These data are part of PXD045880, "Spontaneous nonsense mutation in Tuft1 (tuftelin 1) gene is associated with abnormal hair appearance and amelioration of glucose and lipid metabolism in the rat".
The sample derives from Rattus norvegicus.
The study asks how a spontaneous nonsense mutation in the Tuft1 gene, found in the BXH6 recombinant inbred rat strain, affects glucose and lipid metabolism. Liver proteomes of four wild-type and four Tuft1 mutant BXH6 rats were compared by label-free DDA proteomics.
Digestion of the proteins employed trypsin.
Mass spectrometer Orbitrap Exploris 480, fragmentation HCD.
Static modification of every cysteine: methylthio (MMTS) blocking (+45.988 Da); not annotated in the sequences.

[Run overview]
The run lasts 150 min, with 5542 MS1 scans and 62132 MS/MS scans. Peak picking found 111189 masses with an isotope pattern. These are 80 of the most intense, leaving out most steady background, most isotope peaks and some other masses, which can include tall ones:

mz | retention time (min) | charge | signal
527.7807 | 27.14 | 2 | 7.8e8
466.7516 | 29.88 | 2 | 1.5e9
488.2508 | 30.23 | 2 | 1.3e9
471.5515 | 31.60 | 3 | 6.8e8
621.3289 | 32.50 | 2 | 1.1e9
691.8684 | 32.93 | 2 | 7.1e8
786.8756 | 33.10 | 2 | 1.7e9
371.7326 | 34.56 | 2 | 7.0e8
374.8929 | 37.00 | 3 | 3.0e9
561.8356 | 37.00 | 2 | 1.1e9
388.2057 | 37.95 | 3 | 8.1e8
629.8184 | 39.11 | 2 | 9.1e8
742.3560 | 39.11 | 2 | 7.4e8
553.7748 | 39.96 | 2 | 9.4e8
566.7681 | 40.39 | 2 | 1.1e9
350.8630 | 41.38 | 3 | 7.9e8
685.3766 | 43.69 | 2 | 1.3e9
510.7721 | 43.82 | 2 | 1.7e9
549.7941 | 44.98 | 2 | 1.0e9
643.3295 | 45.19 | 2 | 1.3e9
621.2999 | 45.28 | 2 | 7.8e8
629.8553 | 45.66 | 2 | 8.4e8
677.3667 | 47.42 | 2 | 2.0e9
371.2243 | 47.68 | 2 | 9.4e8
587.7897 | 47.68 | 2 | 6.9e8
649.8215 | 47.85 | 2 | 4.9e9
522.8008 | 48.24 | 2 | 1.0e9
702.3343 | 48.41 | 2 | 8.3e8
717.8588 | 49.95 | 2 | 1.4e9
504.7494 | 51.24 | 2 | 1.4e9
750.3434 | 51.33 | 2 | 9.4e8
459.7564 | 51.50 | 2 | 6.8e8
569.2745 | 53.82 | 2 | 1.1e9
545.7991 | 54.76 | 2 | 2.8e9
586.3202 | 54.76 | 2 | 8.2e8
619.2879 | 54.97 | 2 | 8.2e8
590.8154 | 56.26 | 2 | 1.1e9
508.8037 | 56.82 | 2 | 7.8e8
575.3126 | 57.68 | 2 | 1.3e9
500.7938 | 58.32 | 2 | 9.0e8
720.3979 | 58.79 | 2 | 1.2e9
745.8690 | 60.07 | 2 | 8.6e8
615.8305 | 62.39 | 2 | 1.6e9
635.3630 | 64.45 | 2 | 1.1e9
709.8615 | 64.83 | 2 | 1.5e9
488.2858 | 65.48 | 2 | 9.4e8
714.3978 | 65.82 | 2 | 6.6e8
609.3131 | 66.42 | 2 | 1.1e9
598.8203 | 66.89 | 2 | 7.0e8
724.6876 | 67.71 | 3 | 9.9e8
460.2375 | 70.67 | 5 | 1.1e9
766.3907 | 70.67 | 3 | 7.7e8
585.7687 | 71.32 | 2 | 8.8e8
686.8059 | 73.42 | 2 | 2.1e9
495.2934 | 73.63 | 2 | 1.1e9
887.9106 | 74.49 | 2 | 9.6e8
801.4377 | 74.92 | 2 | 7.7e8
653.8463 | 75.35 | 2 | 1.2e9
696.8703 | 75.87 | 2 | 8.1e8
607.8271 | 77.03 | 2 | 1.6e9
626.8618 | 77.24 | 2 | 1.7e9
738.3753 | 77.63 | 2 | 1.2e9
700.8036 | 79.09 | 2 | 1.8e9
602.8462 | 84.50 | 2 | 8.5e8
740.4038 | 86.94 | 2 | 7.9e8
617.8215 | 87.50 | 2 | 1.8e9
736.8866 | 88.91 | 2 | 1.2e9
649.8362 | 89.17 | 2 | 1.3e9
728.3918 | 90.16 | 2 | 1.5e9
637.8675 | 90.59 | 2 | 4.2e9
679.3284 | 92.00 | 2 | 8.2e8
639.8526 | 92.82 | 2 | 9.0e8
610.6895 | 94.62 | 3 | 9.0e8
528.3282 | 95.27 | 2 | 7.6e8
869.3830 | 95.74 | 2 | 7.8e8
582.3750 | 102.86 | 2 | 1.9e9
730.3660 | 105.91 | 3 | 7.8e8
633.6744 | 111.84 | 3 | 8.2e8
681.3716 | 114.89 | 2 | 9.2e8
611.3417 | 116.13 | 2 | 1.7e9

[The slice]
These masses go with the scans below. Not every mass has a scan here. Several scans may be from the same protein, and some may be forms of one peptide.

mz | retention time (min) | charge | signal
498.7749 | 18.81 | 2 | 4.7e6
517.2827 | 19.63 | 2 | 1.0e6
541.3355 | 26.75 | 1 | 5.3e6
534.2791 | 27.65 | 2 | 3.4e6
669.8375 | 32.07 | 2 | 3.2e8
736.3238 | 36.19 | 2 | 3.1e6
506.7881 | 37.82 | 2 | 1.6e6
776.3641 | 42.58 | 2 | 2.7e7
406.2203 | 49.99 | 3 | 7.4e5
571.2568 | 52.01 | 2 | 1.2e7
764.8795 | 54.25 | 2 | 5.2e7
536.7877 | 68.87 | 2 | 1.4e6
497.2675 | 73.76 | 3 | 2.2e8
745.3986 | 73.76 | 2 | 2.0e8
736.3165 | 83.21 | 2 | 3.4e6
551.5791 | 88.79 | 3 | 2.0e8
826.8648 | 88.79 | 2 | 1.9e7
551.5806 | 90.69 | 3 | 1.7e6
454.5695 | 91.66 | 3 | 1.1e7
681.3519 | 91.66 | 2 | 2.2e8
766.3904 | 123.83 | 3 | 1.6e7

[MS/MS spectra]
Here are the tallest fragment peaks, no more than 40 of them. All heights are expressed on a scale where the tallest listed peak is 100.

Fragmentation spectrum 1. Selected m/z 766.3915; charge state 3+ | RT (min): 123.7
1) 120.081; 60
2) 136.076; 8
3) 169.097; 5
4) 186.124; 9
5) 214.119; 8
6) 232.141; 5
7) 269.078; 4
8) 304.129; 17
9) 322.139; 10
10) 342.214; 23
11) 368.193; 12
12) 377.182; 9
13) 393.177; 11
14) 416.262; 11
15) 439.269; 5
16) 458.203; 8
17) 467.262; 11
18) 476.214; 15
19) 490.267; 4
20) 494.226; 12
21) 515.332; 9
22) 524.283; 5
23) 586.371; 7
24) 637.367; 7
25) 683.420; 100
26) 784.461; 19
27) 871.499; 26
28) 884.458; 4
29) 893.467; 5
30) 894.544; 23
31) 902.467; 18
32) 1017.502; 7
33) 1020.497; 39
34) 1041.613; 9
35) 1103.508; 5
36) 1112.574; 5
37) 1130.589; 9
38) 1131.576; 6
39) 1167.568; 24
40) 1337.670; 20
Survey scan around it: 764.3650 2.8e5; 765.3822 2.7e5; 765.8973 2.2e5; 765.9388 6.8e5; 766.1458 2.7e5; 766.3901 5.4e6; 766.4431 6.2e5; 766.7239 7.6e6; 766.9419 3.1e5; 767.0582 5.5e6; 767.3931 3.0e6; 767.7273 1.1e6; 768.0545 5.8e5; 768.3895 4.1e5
Ions assigned:
y2 +GR: 232.141
y4 +AL: 416.262
y5 +V: 515.332
y6 +A: 586.371
y7 +P: 683.420
y7^2: 342.214
y8 +T: 784.461
y9 +S: 871.499
y10 +C: 1020.497
y11 +F: 1167.568
y13 +GL: 1337.670
y18^2: 902.467
b3 +SSF: 322.139
b4 +A: 393.177
b5 +T: 494.226
b11: 1017.502
b12 +L: 1130.589
y18-18^2: 893.467
b3-18: 304.129
b5-18: 476.214
b12-18: 1112.574
PA internal: 169.097
VN-28 internal: 186.124
VN internal: 214.119
PGVN internal: 368.193
PGVNV internal: 467.262
PGVNVG internal: 524.283
imm(F): 120.081
Putative peptide: SSFATPGVNVGLFCSTPAVALGR - near certain, 99%
Protein: Enoyl-CoA hydratase domain-containing protein 3, mitochondrial (Echdc3, Q3MIE0)

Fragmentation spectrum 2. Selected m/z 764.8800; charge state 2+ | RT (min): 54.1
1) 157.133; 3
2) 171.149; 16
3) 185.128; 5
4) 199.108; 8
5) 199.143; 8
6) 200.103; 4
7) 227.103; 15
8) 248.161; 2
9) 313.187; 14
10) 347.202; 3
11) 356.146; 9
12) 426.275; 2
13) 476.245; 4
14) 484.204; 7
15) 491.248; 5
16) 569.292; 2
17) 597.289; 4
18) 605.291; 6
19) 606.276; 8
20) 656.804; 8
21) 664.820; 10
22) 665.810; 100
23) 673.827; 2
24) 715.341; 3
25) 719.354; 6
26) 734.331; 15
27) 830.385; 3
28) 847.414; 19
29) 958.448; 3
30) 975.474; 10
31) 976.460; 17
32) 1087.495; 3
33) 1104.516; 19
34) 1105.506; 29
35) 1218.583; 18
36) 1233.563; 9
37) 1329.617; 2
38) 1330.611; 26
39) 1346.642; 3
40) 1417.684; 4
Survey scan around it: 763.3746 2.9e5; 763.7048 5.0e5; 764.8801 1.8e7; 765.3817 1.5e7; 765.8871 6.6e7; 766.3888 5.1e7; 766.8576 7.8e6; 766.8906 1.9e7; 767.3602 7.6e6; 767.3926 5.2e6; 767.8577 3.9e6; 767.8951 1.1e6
Ions assigned:
y3 +ATR: 347.202
y4 +E: 476.245
y5 +E: 605.291
y6 +E: 734.331
y7 +L: 847.414
y8 +Q: 975.474
y9 +E: 1104.516
y10 +E: 1233.563
y11 +P: 1330.611
y11^2: 665.810
y12^2 +V: 715.341
b2 +VV: 199.143
y7-17: 830.385
y8-17: 958.448
y9-17: 1087.495
y11-18^2: 656.804
a2: 171.149
PE-28 internal: 199.108
PE internal: 227.103
PEE internal: 356.146
PEEQ internal: 484.204
PEEQL internal: 597.289
Putative peptide: VVPEEQLEEEATR - near certain, 99%
Protein: Enoyl-CoA hydratase domain-containing protein 3, mitochondrial (Echdc3, Q3MIE0)

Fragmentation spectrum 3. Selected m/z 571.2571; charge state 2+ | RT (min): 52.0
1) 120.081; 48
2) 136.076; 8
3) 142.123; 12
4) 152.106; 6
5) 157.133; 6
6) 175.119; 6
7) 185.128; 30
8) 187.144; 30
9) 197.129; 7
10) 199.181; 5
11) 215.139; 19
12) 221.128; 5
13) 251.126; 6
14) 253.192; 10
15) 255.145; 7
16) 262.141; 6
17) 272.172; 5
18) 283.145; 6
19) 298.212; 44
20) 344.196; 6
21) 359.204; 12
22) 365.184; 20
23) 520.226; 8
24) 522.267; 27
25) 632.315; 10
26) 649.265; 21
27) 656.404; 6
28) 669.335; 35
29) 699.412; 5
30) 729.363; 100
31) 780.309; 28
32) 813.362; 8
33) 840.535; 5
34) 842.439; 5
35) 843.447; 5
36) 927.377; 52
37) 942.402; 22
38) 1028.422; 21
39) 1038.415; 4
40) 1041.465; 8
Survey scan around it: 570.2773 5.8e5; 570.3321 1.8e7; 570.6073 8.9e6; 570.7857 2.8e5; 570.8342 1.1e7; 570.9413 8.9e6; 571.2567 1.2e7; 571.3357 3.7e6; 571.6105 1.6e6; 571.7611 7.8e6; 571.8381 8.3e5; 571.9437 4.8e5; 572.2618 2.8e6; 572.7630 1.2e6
Ions assigned:
y2 +DK: 262.141
y4 +EE: 520.226
y5 +E: 649.265
y6 +M: 780.309
y7 +F: 927.377
y8 +T: 1028.422
b2 +LT: 215.139
b2-18: 197.129
b3-18: 344.196
a2: 187.144
imm(F): 120.081
Putative peptide: LTFMEEEDK - near certain, 99%
Protein: Dipeptidyl peptidase 3 (Dpp3, O55096)

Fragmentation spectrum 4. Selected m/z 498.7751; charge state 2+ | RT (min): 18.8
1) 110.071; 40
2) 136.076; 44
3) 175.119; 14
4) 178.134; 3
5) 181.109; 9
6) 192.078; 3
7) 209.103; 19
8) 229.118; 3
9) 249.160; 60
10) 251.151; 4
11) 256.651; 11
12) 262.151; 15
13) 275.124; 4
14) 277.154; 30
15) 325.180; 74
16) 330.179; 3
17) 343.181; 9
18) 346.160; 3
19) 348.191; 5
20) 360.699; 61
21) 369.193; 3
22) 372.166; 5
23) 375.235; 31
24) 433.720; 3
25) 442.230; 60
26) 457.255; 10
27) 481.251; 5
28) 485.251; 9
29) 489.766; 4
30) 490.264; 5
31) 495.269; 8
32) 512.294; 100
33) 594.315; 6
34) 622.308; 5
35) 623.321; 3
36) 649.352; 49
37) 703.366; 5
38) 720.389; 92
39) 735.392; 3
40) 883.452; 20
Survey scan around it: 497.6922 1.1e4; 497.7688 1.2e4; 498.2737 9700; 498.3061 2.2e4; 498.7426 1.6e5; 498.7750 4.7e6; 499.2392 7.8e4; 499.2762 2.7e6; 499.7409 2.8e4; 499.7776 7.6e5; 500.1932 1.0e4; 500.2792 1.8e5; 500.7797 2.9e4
Ions assigned:
y1 +R: 175.119
y2 +S: 262.151
y3 +L: 375.235
y4 +H: 512.294
y4^2: 256.651
y5 +H: 649.352
y5^2: 325.180
y6 +A: 720.389
y6^2: 360.699
y7 +Y: 883.452
y7^2: 442.230
b2 +LY: 277.154
b3 +A: 348.191
b4 +H: 485.251
b5 +H: 622.308
b6 +L: 735.392
y4-17: 495.269
y6-17: 703.366
y7-17^2: 433.720
b3-18: 330.179
a2: 249.160
a4: 457.255
a5: 594.315
p-18^2: 489.766
p-17^2: 490.264
AH-28 internal: 181.109
AH internal: 209.103
HL internal: 251.151
HH internal: 275.124
AHH internal: 346.160
YAH internal: 372.166
imm(H): 110.071
imm(Y): 136.076
Putative peptide: LYAHHLSR - near certain, 99%
Protein: Dipeptidyl peptidase 3 (Dpp3, O55096)

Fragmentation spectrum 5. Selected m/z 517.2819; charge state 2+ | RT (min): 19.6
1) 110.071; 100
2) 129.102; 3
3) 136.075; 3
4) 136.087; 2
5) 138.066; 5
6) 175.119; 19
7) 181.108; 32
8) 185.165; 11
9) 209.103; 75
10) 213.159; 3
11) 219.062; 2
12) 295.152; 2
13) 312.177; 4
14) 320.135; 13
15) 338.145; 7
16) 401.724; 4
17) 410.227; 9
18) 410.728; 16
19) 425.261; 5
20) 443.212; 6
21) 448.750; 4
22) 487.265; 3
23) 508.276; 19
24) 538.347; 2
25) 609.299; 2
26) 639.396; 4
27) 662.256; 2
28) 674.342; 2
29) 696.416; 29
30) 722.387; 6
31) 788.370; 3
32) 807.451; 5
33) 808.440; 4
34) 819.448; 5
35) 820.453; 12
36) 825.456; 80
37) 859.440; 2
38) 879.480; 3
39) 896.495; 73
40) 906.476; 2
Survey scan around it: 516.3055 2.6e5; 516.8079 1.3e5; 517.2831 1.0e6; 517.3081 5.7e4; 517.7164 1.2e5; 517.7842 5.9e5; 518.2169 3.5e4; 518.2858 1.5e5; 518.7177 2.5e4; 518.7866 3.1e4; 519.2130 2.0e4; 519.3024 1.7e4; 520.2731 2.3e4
Ions assigned:
y1 +R: 175.119
y2 +H: 312.177
y3 +L: 425.261
y4 +I: 538.347
y5 +T: 639.396
y6 +G: 696.416
y7 +E: 825.456
y8 +A: 896.495
y8^2: 448.750
b2 +HA: 209.103
b3 +E: 338.145
b6 +GTI: 609.299
b7 +L: 722.387
b8 +H: 859.440
y2-17: 295.152
y7-18: 807.451
b3-18: 320.135
a2: 181.108
p-18^2: 508.276
imm(H): 110.071
Putative peptide: HAEGTILHR - near certain, 99%
Protein: Coronin-7 (Coro7, O35828)

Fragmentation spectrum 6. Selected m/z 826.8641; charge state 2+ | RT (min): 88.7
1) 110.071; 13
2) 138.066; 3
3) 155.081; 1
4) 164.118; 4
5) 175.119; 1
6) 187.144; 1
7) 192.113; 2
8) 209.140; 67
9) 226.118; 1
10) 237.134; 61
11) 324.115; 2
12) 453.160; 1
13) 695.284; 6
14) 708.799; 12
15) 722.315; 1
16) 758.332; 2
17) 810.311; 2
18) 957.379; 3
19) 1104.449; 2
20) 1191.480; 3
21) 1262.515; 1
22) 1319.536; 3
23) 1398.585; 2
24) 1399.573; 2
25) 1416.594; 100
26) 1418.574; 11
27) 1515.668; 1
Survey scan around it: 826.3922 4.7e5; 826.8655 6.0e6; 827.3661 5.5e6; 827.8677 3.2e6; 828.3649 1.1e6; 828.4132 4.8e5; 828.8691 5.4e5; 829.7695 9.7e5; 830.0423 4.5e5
Ions assigned:
y1 +R: 175.119
y2 +C: 324.115
y3 +E: 453.160
y5 +IE: 695.284
y6 +D: 810.311
y7 +F: 957.379
y8 +F: 1104.449
y9 +S: 1191.480
y10 +A: 1262.515
y11 +G: 1319.536
y12 +P: 1416.594
y12^2: 708.799
y13 +V: 1515.668
y13^2: 758.332
b2 +HV: 237.134
y12-18: 1398.585
y12-17: 1399.573
a2: 209.140
PG internal: 155.081
PGA internal: 226.118
imm(H): 110.071
Putative peptide: HVPGASFFDIEECR - near certain, 99%
Protein: Thiosulfate sulfurtransferase (Tst, P24329)

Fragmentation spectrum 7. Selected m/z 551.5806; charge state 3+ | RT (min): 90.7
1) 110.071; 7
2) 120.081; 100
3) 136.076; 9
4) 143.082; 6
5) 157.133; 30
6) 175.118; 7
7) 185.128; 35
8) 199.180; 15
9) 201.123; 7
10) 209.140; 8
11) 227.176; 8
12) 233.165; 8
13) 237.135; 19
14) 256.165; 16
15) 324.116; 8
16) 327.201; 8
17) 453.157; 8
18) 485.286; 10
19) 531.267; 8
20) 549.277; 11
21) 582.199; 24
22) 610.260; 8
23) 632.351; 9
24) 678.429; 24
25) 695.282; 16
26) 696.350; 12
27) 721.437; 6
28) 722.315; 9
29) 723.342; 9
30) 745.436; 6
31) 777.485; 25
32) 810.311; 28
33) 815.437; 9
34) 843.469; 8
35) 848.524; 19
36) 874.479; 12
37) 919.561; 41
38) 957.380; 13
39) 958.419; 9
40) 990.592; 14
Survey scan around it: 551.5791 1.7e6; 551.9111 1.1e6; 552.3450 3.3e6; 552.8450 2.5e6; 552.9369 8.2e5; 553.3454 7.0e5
The same neutral mass as scan 6, at another charge, but 2 min later. Recurring here: that scan's b2, y1, y2, y3, y5, y6 and y7.
Ions assigned:
y1 +R: 175.118
y2 +C: 324.116
y3 +E: 453.157
y4 +E: 582.199
y5 +I: 695.282
y6 +D: 810.311
y7 +F: 957.380
b2 +HV: 237.135
b6: 549.277
b7 +F: 696.350
b6-18: 531.267
a2: 209.140
imm(H): 110.071
imm(F): 120.081
Putative peptide: HVPGASFFDIEECR - near certain, 99%
Protein: Thiosulfate sulfurtransferase (Tst, P24329)
Further peaks fit a co-eluting peptide: LAAAVFSLAIK [z=2] - b2 185.128, b3 256.165, b4 327.201, y7 777.485, y8 848.524, y9 919.561, y10 990.592

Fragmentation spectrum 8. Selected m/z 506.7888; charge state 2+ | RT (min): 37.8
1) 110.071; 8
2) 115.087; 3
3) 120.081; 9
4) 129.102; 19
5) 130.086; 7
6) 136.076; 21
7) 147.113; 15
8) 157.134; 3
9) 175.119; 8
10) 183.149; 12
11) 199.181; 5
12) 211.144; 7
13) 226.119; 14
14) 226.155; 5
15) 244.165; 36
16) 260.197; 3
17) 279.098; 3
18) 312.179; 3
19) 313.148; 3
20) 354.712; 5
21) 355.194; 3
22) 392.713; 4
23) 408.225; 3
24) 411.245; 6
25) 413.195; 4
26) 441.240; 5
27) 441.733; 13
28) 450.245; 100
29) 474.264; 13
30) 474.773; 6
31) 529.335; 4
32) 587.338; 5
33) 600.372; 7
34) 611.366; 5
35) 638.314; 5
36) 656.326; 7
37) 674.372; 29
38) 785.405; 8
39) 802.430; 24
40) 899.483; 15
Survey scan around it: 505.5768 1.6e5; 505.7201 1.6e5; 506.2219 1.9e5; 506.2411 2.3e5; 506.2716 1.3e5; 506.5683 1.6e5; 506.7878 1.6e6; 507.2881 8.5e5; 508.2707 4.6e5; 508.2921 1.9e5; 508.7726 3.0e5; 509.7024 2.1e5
Ions assigned:
y1 +K: 147.113
y2 +P: 244.165
y5 +ITE: 587.338
y6 +S: 674.372
y7 +Q: 802.430
y8 +P: 899.483
y8^2: 450.245
b2 +LP: 211.144
y1-18: 129.102
y1-17: 130.086
y2-18: 226.155
y3-18: 355.194
y7-17: 785.405
y7-18^2: 392.713
y8-18^2: 441.240
y8-17^2: 441.733
b4-18: 408.225
a2: 183.149
PQ internal: 226.119
PQS internal: 313.148
PQSITE internal: 656.326
Putative peptide: LPQSITEPK - near certain, 99%
Protein: E3 ubiquitin-protein ligase listerin (Ltn1, F1M9Q3)

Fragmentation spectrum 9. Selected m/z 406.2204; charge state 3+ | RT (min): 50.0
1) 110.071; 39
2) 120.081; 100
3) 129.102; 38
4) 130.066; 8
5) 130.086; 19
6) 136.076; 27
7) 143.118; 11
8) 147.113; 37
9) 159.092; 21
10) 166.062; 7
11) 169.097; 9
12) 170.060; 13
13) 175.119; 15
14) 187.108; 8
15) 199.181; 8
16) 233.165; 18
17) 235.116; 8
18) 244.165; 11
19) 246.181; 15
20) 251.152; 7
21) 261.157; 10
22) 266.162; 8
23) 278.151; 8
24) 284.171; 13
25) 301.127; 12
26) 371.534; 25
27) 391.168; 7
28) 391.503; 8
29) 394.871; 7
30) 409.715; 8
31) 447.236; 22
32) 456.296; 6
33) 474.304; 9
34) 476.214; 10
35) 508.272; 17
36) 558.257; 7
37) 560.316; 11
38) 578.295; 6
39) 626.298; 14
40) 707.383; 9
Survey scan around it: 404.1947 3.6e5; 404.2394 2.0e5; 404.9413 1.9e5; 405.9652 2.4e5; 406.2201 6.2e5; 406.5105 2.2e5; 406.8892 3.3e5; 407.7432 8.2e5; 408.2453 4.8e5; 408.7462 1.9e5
Ions assigned:
y1 +K: 147.113
y2 +H: 284.171
y3 +Y: 447.236
y4 +L: 560.316
y5 +F: 707.383
y1-18: 129.102
y1-17: 130.086
y2-18: 266.162
y6-17^2: 409.715
PA internal: 169.097
FL-28 internal: 233.165
FL internal: 261.157
YH internal: 301.127
imm(H): 110.071
imm(F): 120.081
imm(Y): 136.076
Putative peptide: NPAVQFLYHK - near certain, 99%
Protein: E3 ubiquitin-protein ligase listerin (Ltn1, F1M9Q3)

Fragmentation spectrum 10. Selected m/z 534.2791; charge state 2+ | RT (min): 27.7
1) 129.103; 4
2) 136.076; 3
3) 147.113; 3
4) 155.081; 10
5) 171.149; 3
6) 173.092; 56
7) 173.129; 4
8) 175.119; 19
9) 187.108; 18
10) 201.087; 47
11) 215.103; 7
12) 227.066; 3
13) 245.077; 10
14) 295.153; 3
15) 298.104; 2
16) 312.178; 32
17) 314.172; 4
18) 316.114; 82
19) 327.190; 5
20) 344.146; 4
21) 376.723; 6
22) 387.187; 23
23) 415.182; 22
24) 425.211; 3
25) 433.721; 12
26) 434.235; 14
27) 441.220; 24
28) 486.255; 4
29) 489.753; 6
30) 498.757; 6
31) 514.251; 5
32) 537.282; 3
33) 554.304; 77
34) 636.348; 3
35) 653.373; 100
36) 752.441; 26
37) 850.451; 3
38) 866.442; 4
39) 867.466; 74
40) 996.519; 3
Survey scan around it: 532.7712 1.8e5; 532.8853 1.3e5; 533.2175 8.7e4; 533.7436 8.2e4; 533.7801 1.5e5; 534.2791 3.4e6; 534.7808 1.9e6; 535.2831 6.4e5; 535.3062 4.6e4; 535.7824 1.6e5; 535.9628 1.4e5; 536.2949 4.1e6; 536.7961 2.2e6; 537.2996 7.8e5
Ions assigned:
y1 +R: 175.119
y2 +H: 312.178
y3 +E: 441.220
y4 +L: 554.304
y5 +V: 653.373
y5^2: 327.190
y6 +V: 752.441
y6^2: 376.723
y7 +D: 867.466
y7^2: 434.235
y8 +E: 996.519
y8^2: 498.757
b2 +AE: 201.087
b3 +D: 316.114
b4 +V: 415.182
b5 +V: 514.251
y2-17: 295.153
y4-17: 537.282
y5-17: 636.348
y8-18^2: 489.753
b3-18: 298.104
a2: 173.092
a4: 387.187
a5: 486.255
DV-28 internal: 187.108
DV internal: 215.103
ED-18 internal: 227.066
ED internal: 245.077
DVV internal: 314.172
EDV internal: 344.146
Putative peptide: AEDVVLEHR - near certain, 99%
Protein: Chitinase domain-containing protein 1 (Chid1, A0JPQ9)

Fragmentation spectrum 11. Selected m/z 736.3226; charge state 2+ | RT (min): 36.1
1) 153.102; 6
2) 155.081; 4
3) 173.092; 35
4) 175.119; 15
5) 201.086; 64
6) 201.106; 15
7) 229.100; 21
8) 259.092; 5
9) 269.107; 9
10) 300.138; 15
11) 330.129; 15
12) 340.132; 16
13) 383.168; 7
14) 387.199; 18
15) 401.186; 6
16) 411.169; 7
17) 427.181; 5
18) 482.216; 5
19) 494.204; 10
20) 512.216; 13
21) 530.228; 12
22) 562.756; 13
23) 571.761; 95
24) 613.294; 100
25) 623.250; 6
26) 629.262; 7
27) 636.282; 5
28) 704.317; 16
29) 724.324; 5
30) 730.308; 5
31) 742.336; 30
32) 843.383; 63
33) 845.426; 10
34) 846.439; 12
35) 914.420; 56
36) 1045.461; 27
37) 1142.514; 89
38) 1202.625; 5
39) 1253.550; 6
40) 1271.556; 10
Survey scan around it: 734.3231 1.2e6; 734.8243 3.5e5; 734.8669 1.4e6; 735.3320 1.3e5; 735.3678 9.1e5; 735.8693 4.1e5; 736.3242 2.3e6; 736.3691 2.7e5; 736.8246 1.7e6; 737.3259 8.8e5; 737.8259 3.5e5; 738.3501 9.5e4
Ions assigned:
y1 +R: 175.119
y3 +PD: 387.199
y5 +PE: 613.294
y6 +E: 742.336
y7 +T: 843.383
y8 +A: 914.420
y9 +M: 1045.461
y10 +P: 1142.514
y10^2: 571.761
y11 +E: 1271.556
y11^2: 636.282
b2 +AE: 201.086
b3 +E: 330.129
b4 +P: 427.181
b6 +MA: 629.262
b7 +T: 730.308
y6-18: 724.324
y10-18^2: 562.756
y11-18: 1253.550
a2: 173.092
PM-28 internal: 201.106
PM internal: 229.100
EE internal: 259.092
PMA internal: 300.138
PMAT internal: 401.186
PMATE internal: 530.228
Putative peptide: AEEPMATEPEPDR - near certain, 99%
Protein: Clustered mitochondria protein homolog (Cluh, A0A0U1RRV5)

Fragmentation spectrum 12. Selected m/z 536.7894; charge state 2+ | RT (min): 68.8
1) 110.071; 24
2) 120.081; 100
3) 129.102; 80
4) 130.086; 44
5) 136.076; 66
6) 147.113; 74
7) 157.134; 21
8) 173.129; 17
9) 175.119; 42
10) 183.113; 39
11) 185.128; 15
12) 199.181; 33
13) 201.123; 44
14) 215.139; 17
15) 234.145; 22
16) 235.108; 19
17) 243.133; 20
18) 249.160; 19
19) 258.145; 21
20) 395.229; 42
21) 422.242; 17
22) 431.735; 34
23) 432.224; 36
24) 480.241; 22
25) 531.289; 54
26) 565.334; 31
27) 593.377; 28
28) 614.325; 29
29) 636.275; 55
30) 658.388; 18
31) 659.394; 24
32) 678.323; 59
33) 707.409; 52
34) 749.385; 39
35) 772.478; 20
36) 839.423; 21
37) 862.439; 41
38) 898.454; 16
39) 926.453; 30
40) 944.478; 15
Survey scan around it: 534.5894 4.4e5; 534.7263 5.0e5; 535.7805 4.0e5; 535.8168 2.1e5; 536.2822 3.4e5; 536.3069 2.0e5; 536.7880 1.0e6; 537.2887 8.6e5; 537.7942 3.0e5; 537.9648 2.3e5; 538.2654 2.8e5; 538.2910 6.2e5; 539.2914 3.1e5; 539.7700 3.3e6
Ions assigned:
y1 +K: 147.113
y2 +S: 234.145
y6: 749.385
y7^2 +L: 431.735
b5: 593.377
b7 +PC: 839.423
b8 +S: 926.453
y1-18: 129.102
y1-17: 130.086
a2: 183.113
Putative peptide: [Gln->pyro-Glu]-QVLIRPCSK - near certain, 98%
Protein: Small ribosomal subunit protein uS8 (Rps15a, P62246)

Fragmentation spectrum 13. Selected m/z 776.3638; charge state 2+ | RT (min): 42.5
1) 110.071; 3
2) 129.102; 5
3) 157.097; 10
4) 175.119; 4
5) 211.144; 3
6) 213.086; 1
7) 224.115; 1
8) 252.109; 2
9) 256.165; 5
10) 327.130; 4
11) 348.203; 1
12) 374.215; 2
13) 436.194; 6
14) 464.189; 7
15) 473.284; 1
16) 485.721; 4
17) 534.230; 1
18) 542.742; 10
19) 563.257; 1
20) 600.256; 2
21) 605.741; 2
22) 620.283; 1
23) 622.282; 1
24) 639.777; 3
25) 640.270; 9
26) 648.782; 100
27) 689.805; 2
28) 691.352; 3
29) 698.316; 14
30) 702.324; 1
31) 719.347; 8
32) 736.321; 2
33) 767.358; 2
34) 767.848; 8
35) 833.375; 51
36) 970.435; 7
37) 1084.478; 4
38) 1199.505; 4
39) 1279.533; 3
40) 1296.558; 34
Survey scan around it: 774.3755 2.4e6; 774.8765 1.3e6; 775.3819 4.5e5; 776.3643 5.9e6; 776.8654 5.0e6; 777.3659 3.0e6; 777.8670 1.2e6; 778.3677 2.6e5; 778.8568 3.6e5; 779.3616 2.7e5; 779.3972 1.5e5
Ions assigned:
y1 +R: 175.119
y4 +GAA: 374.215
y5 +V: 473.284
y6 +C: 622.282
y7 +N: 736.321
y8 +P: 833.375
y9 +H: 970.435
y9^2: 485.721
y10 +N: 1084.478
y10^2: 542.742
y11 +D: 1199.505
y11^2: 600.256
y12 +P: 1296.558
y12^2: 648.782
y13^2 +V: 698.316
b2 +GV: 157.097
b3 +V: 256.165
b7: 719.347
y10-17^2: 534.230
y12-17: 1279.533
y12-18^2: 639.777
y12-17^2: 640.270
y13-17^2: 689.805
b7-17: 702.324
a2: 129.102
a7: 691.352
p-18^2: 767.358
p-17^2: 767.848
PD internal: 213.086
NH-28 internal: 224.115
NH internal: 252.109
PDN internal: 327.130
PDNH internal: 464.189
imm(H): 110.071
Putative peptide: GVVPDNHPNCVGAAR - near certain, 99%
Protein: 2-hydroxyacyl-CoA lyase 1 (Hacl1, Q8CHM7)

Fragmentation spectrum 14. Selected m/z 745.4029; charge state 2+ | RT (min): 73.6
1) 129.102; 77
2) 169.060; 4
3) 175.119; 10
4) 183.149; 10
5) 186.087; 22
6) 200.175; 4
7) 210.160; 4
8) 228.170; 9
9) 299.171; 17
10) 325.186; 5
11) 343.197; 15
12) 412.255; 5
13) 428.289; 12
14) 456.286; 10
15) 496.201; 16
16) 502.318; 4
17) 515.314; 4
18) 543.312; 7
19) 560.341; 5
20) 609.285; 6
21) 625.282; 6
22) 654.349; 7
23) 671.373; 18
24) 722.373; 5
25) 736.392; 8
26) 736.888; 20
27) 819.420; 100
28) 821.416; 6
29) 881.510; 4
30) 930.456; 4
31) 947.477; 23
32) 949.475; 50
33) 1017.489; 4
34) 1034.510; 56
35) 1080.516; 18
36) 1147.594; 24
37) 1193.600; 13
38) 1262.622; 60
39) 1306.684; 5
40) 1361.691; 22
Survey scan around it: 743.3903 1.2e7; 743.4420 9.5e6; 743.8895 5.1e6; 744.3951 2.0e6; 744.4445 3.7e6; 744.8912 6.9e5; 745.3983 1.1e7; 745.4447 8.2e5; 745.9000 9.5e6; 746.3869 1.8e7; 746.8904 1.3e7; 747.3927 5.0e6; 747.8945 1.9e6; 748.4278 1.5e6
Ions assigned:
y1 +R: 175.119
y4 +ATC: 496.201
y5 +I: 609.285
y6 +L: 722.373
y7 +P: 819.420
y8 +Q: 947.477
y9 +S: 1034.510
y10 +L: 1147.594
y11 +D: 1262.622
y12 +V: 1361.691
b2 +KV: 228.170
b3 +D: 343.197
b4 +L: 456.286
b5 +S: 543.312
b6 +Q: 671.373
b8 +PL: 881.510
y8-17: 930.456
y9-17: 1017.489
b2-18: 210.160
b3-18: 325.186
b6-17: 654.349
a2: 200.175
a4: 428.289
p-18^2: 736.392
p-17^2: 736.888
Putative peptide: KVDLSQPLIATCR - near certain, 99%
Protein: Thiosulfate sulfurtransferase (Tst, P24329)
Further peaks fit a co-eluting peptide: GQILMPNIGYGSNK [z=2] - b2 186.087, b3 299.171, b4 412.255, y9 949.475, y10 1080.516, y11 1193.600, y12 1306.684

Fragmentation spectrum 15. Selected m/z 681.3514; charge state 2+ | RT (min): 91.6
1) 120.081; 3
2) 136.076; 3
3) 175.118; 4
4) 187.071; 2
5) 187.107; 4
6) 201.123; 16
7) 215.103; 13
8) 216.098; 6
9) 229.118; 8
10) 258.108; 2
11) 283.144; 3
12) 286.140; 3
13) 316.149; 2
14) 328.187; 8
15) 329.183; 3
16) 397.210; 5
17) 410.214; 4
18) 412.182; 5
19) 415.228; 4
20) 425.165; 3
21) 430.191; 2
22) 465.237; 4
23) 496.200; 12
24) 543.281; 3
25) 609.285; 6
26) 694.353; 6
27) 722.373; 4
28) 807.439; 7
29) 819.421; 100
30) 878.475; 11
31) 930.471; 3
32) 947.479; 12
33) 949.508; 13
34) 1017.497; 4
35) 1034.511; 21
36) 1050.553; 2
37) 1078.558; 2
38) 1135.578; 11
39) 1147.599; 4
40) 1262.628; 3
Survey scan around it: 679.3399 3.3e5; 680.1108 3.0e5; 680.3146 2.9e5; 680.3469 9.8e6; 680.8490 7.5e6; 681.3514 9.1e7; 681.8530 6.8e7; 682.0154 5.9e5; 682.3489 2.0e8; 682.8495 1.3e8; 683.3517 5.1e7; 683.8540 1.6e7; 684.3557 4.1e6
Relative to scan 14, the neutral mass is about 128.10 Da lighter. Recurring here: that scan's y4, y5, y6, y7, y8, y9, y10 and y11. Shifted by that mass: scan 14's b4 to 328.187 (b3 here), b6 to 543.281 (b5 here).
Ions assigned:
y1 +R: 175.118
y3 +TC: 425.165
y4 +A: 496.200
y5 +I: 609.285
y6 +L: 722.373
y7 +P: 819.421
y7^2: 410.214
y8 +Q: 947.479
y9 +S: 1034.511
y10 +L: 1147.599
y11 +D: 1262.628
b2 +VD: 215.103
b3 +L: 328.187
b5 +SQ: 543.281
y8-18^2: 465.237
y9-17: 1017.497
b4-18: 397.210
a2: 187.107
LS internal: 201.123
SQ internal: 216.098
DL internal: 229.118
DLS internal: 316.149
LSQ internal: 329.183
Putative peptide: VDLSQPLIATCR - near certain, 99%
Protein: Thiosulfate sulfurtransferase (Tst, P24329)

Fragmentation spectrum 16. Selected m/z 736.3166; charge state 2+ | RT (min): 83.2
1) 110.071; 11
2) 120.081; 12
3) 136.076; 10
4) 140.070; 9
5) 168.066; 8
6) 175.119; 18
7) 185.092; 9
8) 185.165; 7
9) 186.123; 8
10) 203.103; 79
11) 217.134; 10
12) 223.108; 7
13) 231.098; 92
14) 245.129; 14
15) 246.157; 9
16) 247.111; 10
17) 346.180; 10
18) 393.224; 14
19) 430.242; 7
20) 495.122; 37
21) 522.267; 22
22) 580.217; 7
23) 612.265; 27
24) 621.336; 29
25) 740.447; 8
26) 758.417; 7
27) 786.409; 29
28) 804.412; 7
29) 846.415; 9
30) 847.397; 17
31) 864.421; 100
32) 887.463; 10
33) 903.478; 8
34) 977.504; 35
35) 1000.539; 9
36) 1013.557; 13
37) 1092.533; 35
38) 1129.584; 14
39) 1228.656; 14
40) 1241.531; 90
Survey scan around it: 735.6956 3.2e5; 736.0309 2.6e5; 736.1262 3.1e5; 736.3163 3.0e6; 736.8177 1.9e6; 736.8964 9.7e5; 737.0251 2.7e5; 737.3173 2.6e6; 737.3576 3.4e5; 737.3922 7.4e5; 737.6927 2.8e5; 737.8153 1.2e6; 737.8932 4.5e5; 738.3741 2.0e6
Ions assigned:
y1 +R: 175.119
y2 +A: 246.157
y3 +F: 393.224
y4 +E: 522.267
y5 +V: 621.336
y7 +QD: 864.421
y8 +I: 977.504
y9 +D: 1092.533
y10 +C: 1241.531
b2 +TE: 231.098
b4 +CD: 495.122
y7-18: 846.415
y7-17: 847.397
y10-18^2: 612.265
a2: 203.103
imm(F): 120.081
Putative peptide: TECDIQDVEFAR - near certain, 99%
Protein: Coronin-7 (Coro7, O35828)

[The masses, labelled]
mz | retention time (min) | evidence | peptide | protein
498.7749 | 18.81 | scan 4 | LYAHHLSR | Dpp3
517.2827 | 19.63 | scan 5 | HAEGTILHR | Coro7
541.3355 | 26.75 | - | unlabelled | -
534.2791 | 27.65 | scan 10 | AEDVVLEHR | Chid1
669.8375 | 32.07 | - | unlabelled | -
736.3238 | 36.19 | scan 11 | AEEPMATEPEPDR | Cluh
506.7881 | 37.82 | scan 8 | LPQSITEPK | Ltn1
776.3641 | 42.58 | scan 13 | GVVPDNHPNCVGAAR | Hacl1
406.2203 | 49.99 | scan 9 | NPAVQFLYHK | Ltn1
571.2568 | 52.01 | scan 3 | LTFMEEEDK | Dpp3
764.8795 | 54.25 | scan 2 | VVPEEQLEEEATR | Echdc3
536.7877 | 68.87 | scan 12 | [Gln->pyro-Glu]-QVLIRPCSK | Rps15a
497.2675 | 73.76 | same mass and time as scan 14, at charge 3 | KVDLSQPLIATCR | Tst
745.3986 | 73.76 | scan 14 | KVDLSQPLIATCR | Tst
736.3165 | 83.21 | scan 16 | TECDIQDVEFAR | Coro7
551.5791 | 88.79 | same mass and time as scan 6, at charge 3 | HVPGASFFDIEECR | Tst
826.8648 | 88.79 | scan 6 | HVPGASFFDIEECR | Tst
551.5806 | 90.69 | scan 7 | HVPGASFFDIEECR | Tst
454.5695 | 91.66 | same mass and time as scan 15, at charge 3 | VDLSQPLIATCR | Tst
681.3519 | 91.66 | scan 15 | VDLSQPLIATCR | Tst
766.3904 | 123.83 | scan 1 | SSFATPGVNVGLFCSTPAVALGR | Echdc3

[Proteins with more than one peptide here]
- Scans 1 and 2: 2 peptides of Enoyl-CoA hydratase domain-containing protein 3, mitochondrial (Echdc3, Q3MIE0). These scans cover residues 170-192 and 223-235 of its 300 residues.
- Scans 3 and 4: 2 peptides of Dipeptidyl peptidase 3 (Dpp3, O55096). These scans cover residues 32-39 and 424-432 of its 738 residues.
- Scans 5 and 16: 2 peptides of Coronin-7 (Coro7, O35828). These scans cover residues 472-480 and 785-796 of its 922 residues.
- Scans 6, 7, 14 and 15: 3 peptides of Thiosulfate sulfurtransferase (Tst, P24329). These scans cover residues 52-65 and 237-249 of its 297 residues.
- Scans 8 and 9: 2 peptides of E3 ubiquitin-protein ligase listerin (Ltn1, F1M9Q3). These scans cover residues 401-409 and 688-697 of its 1798 residues.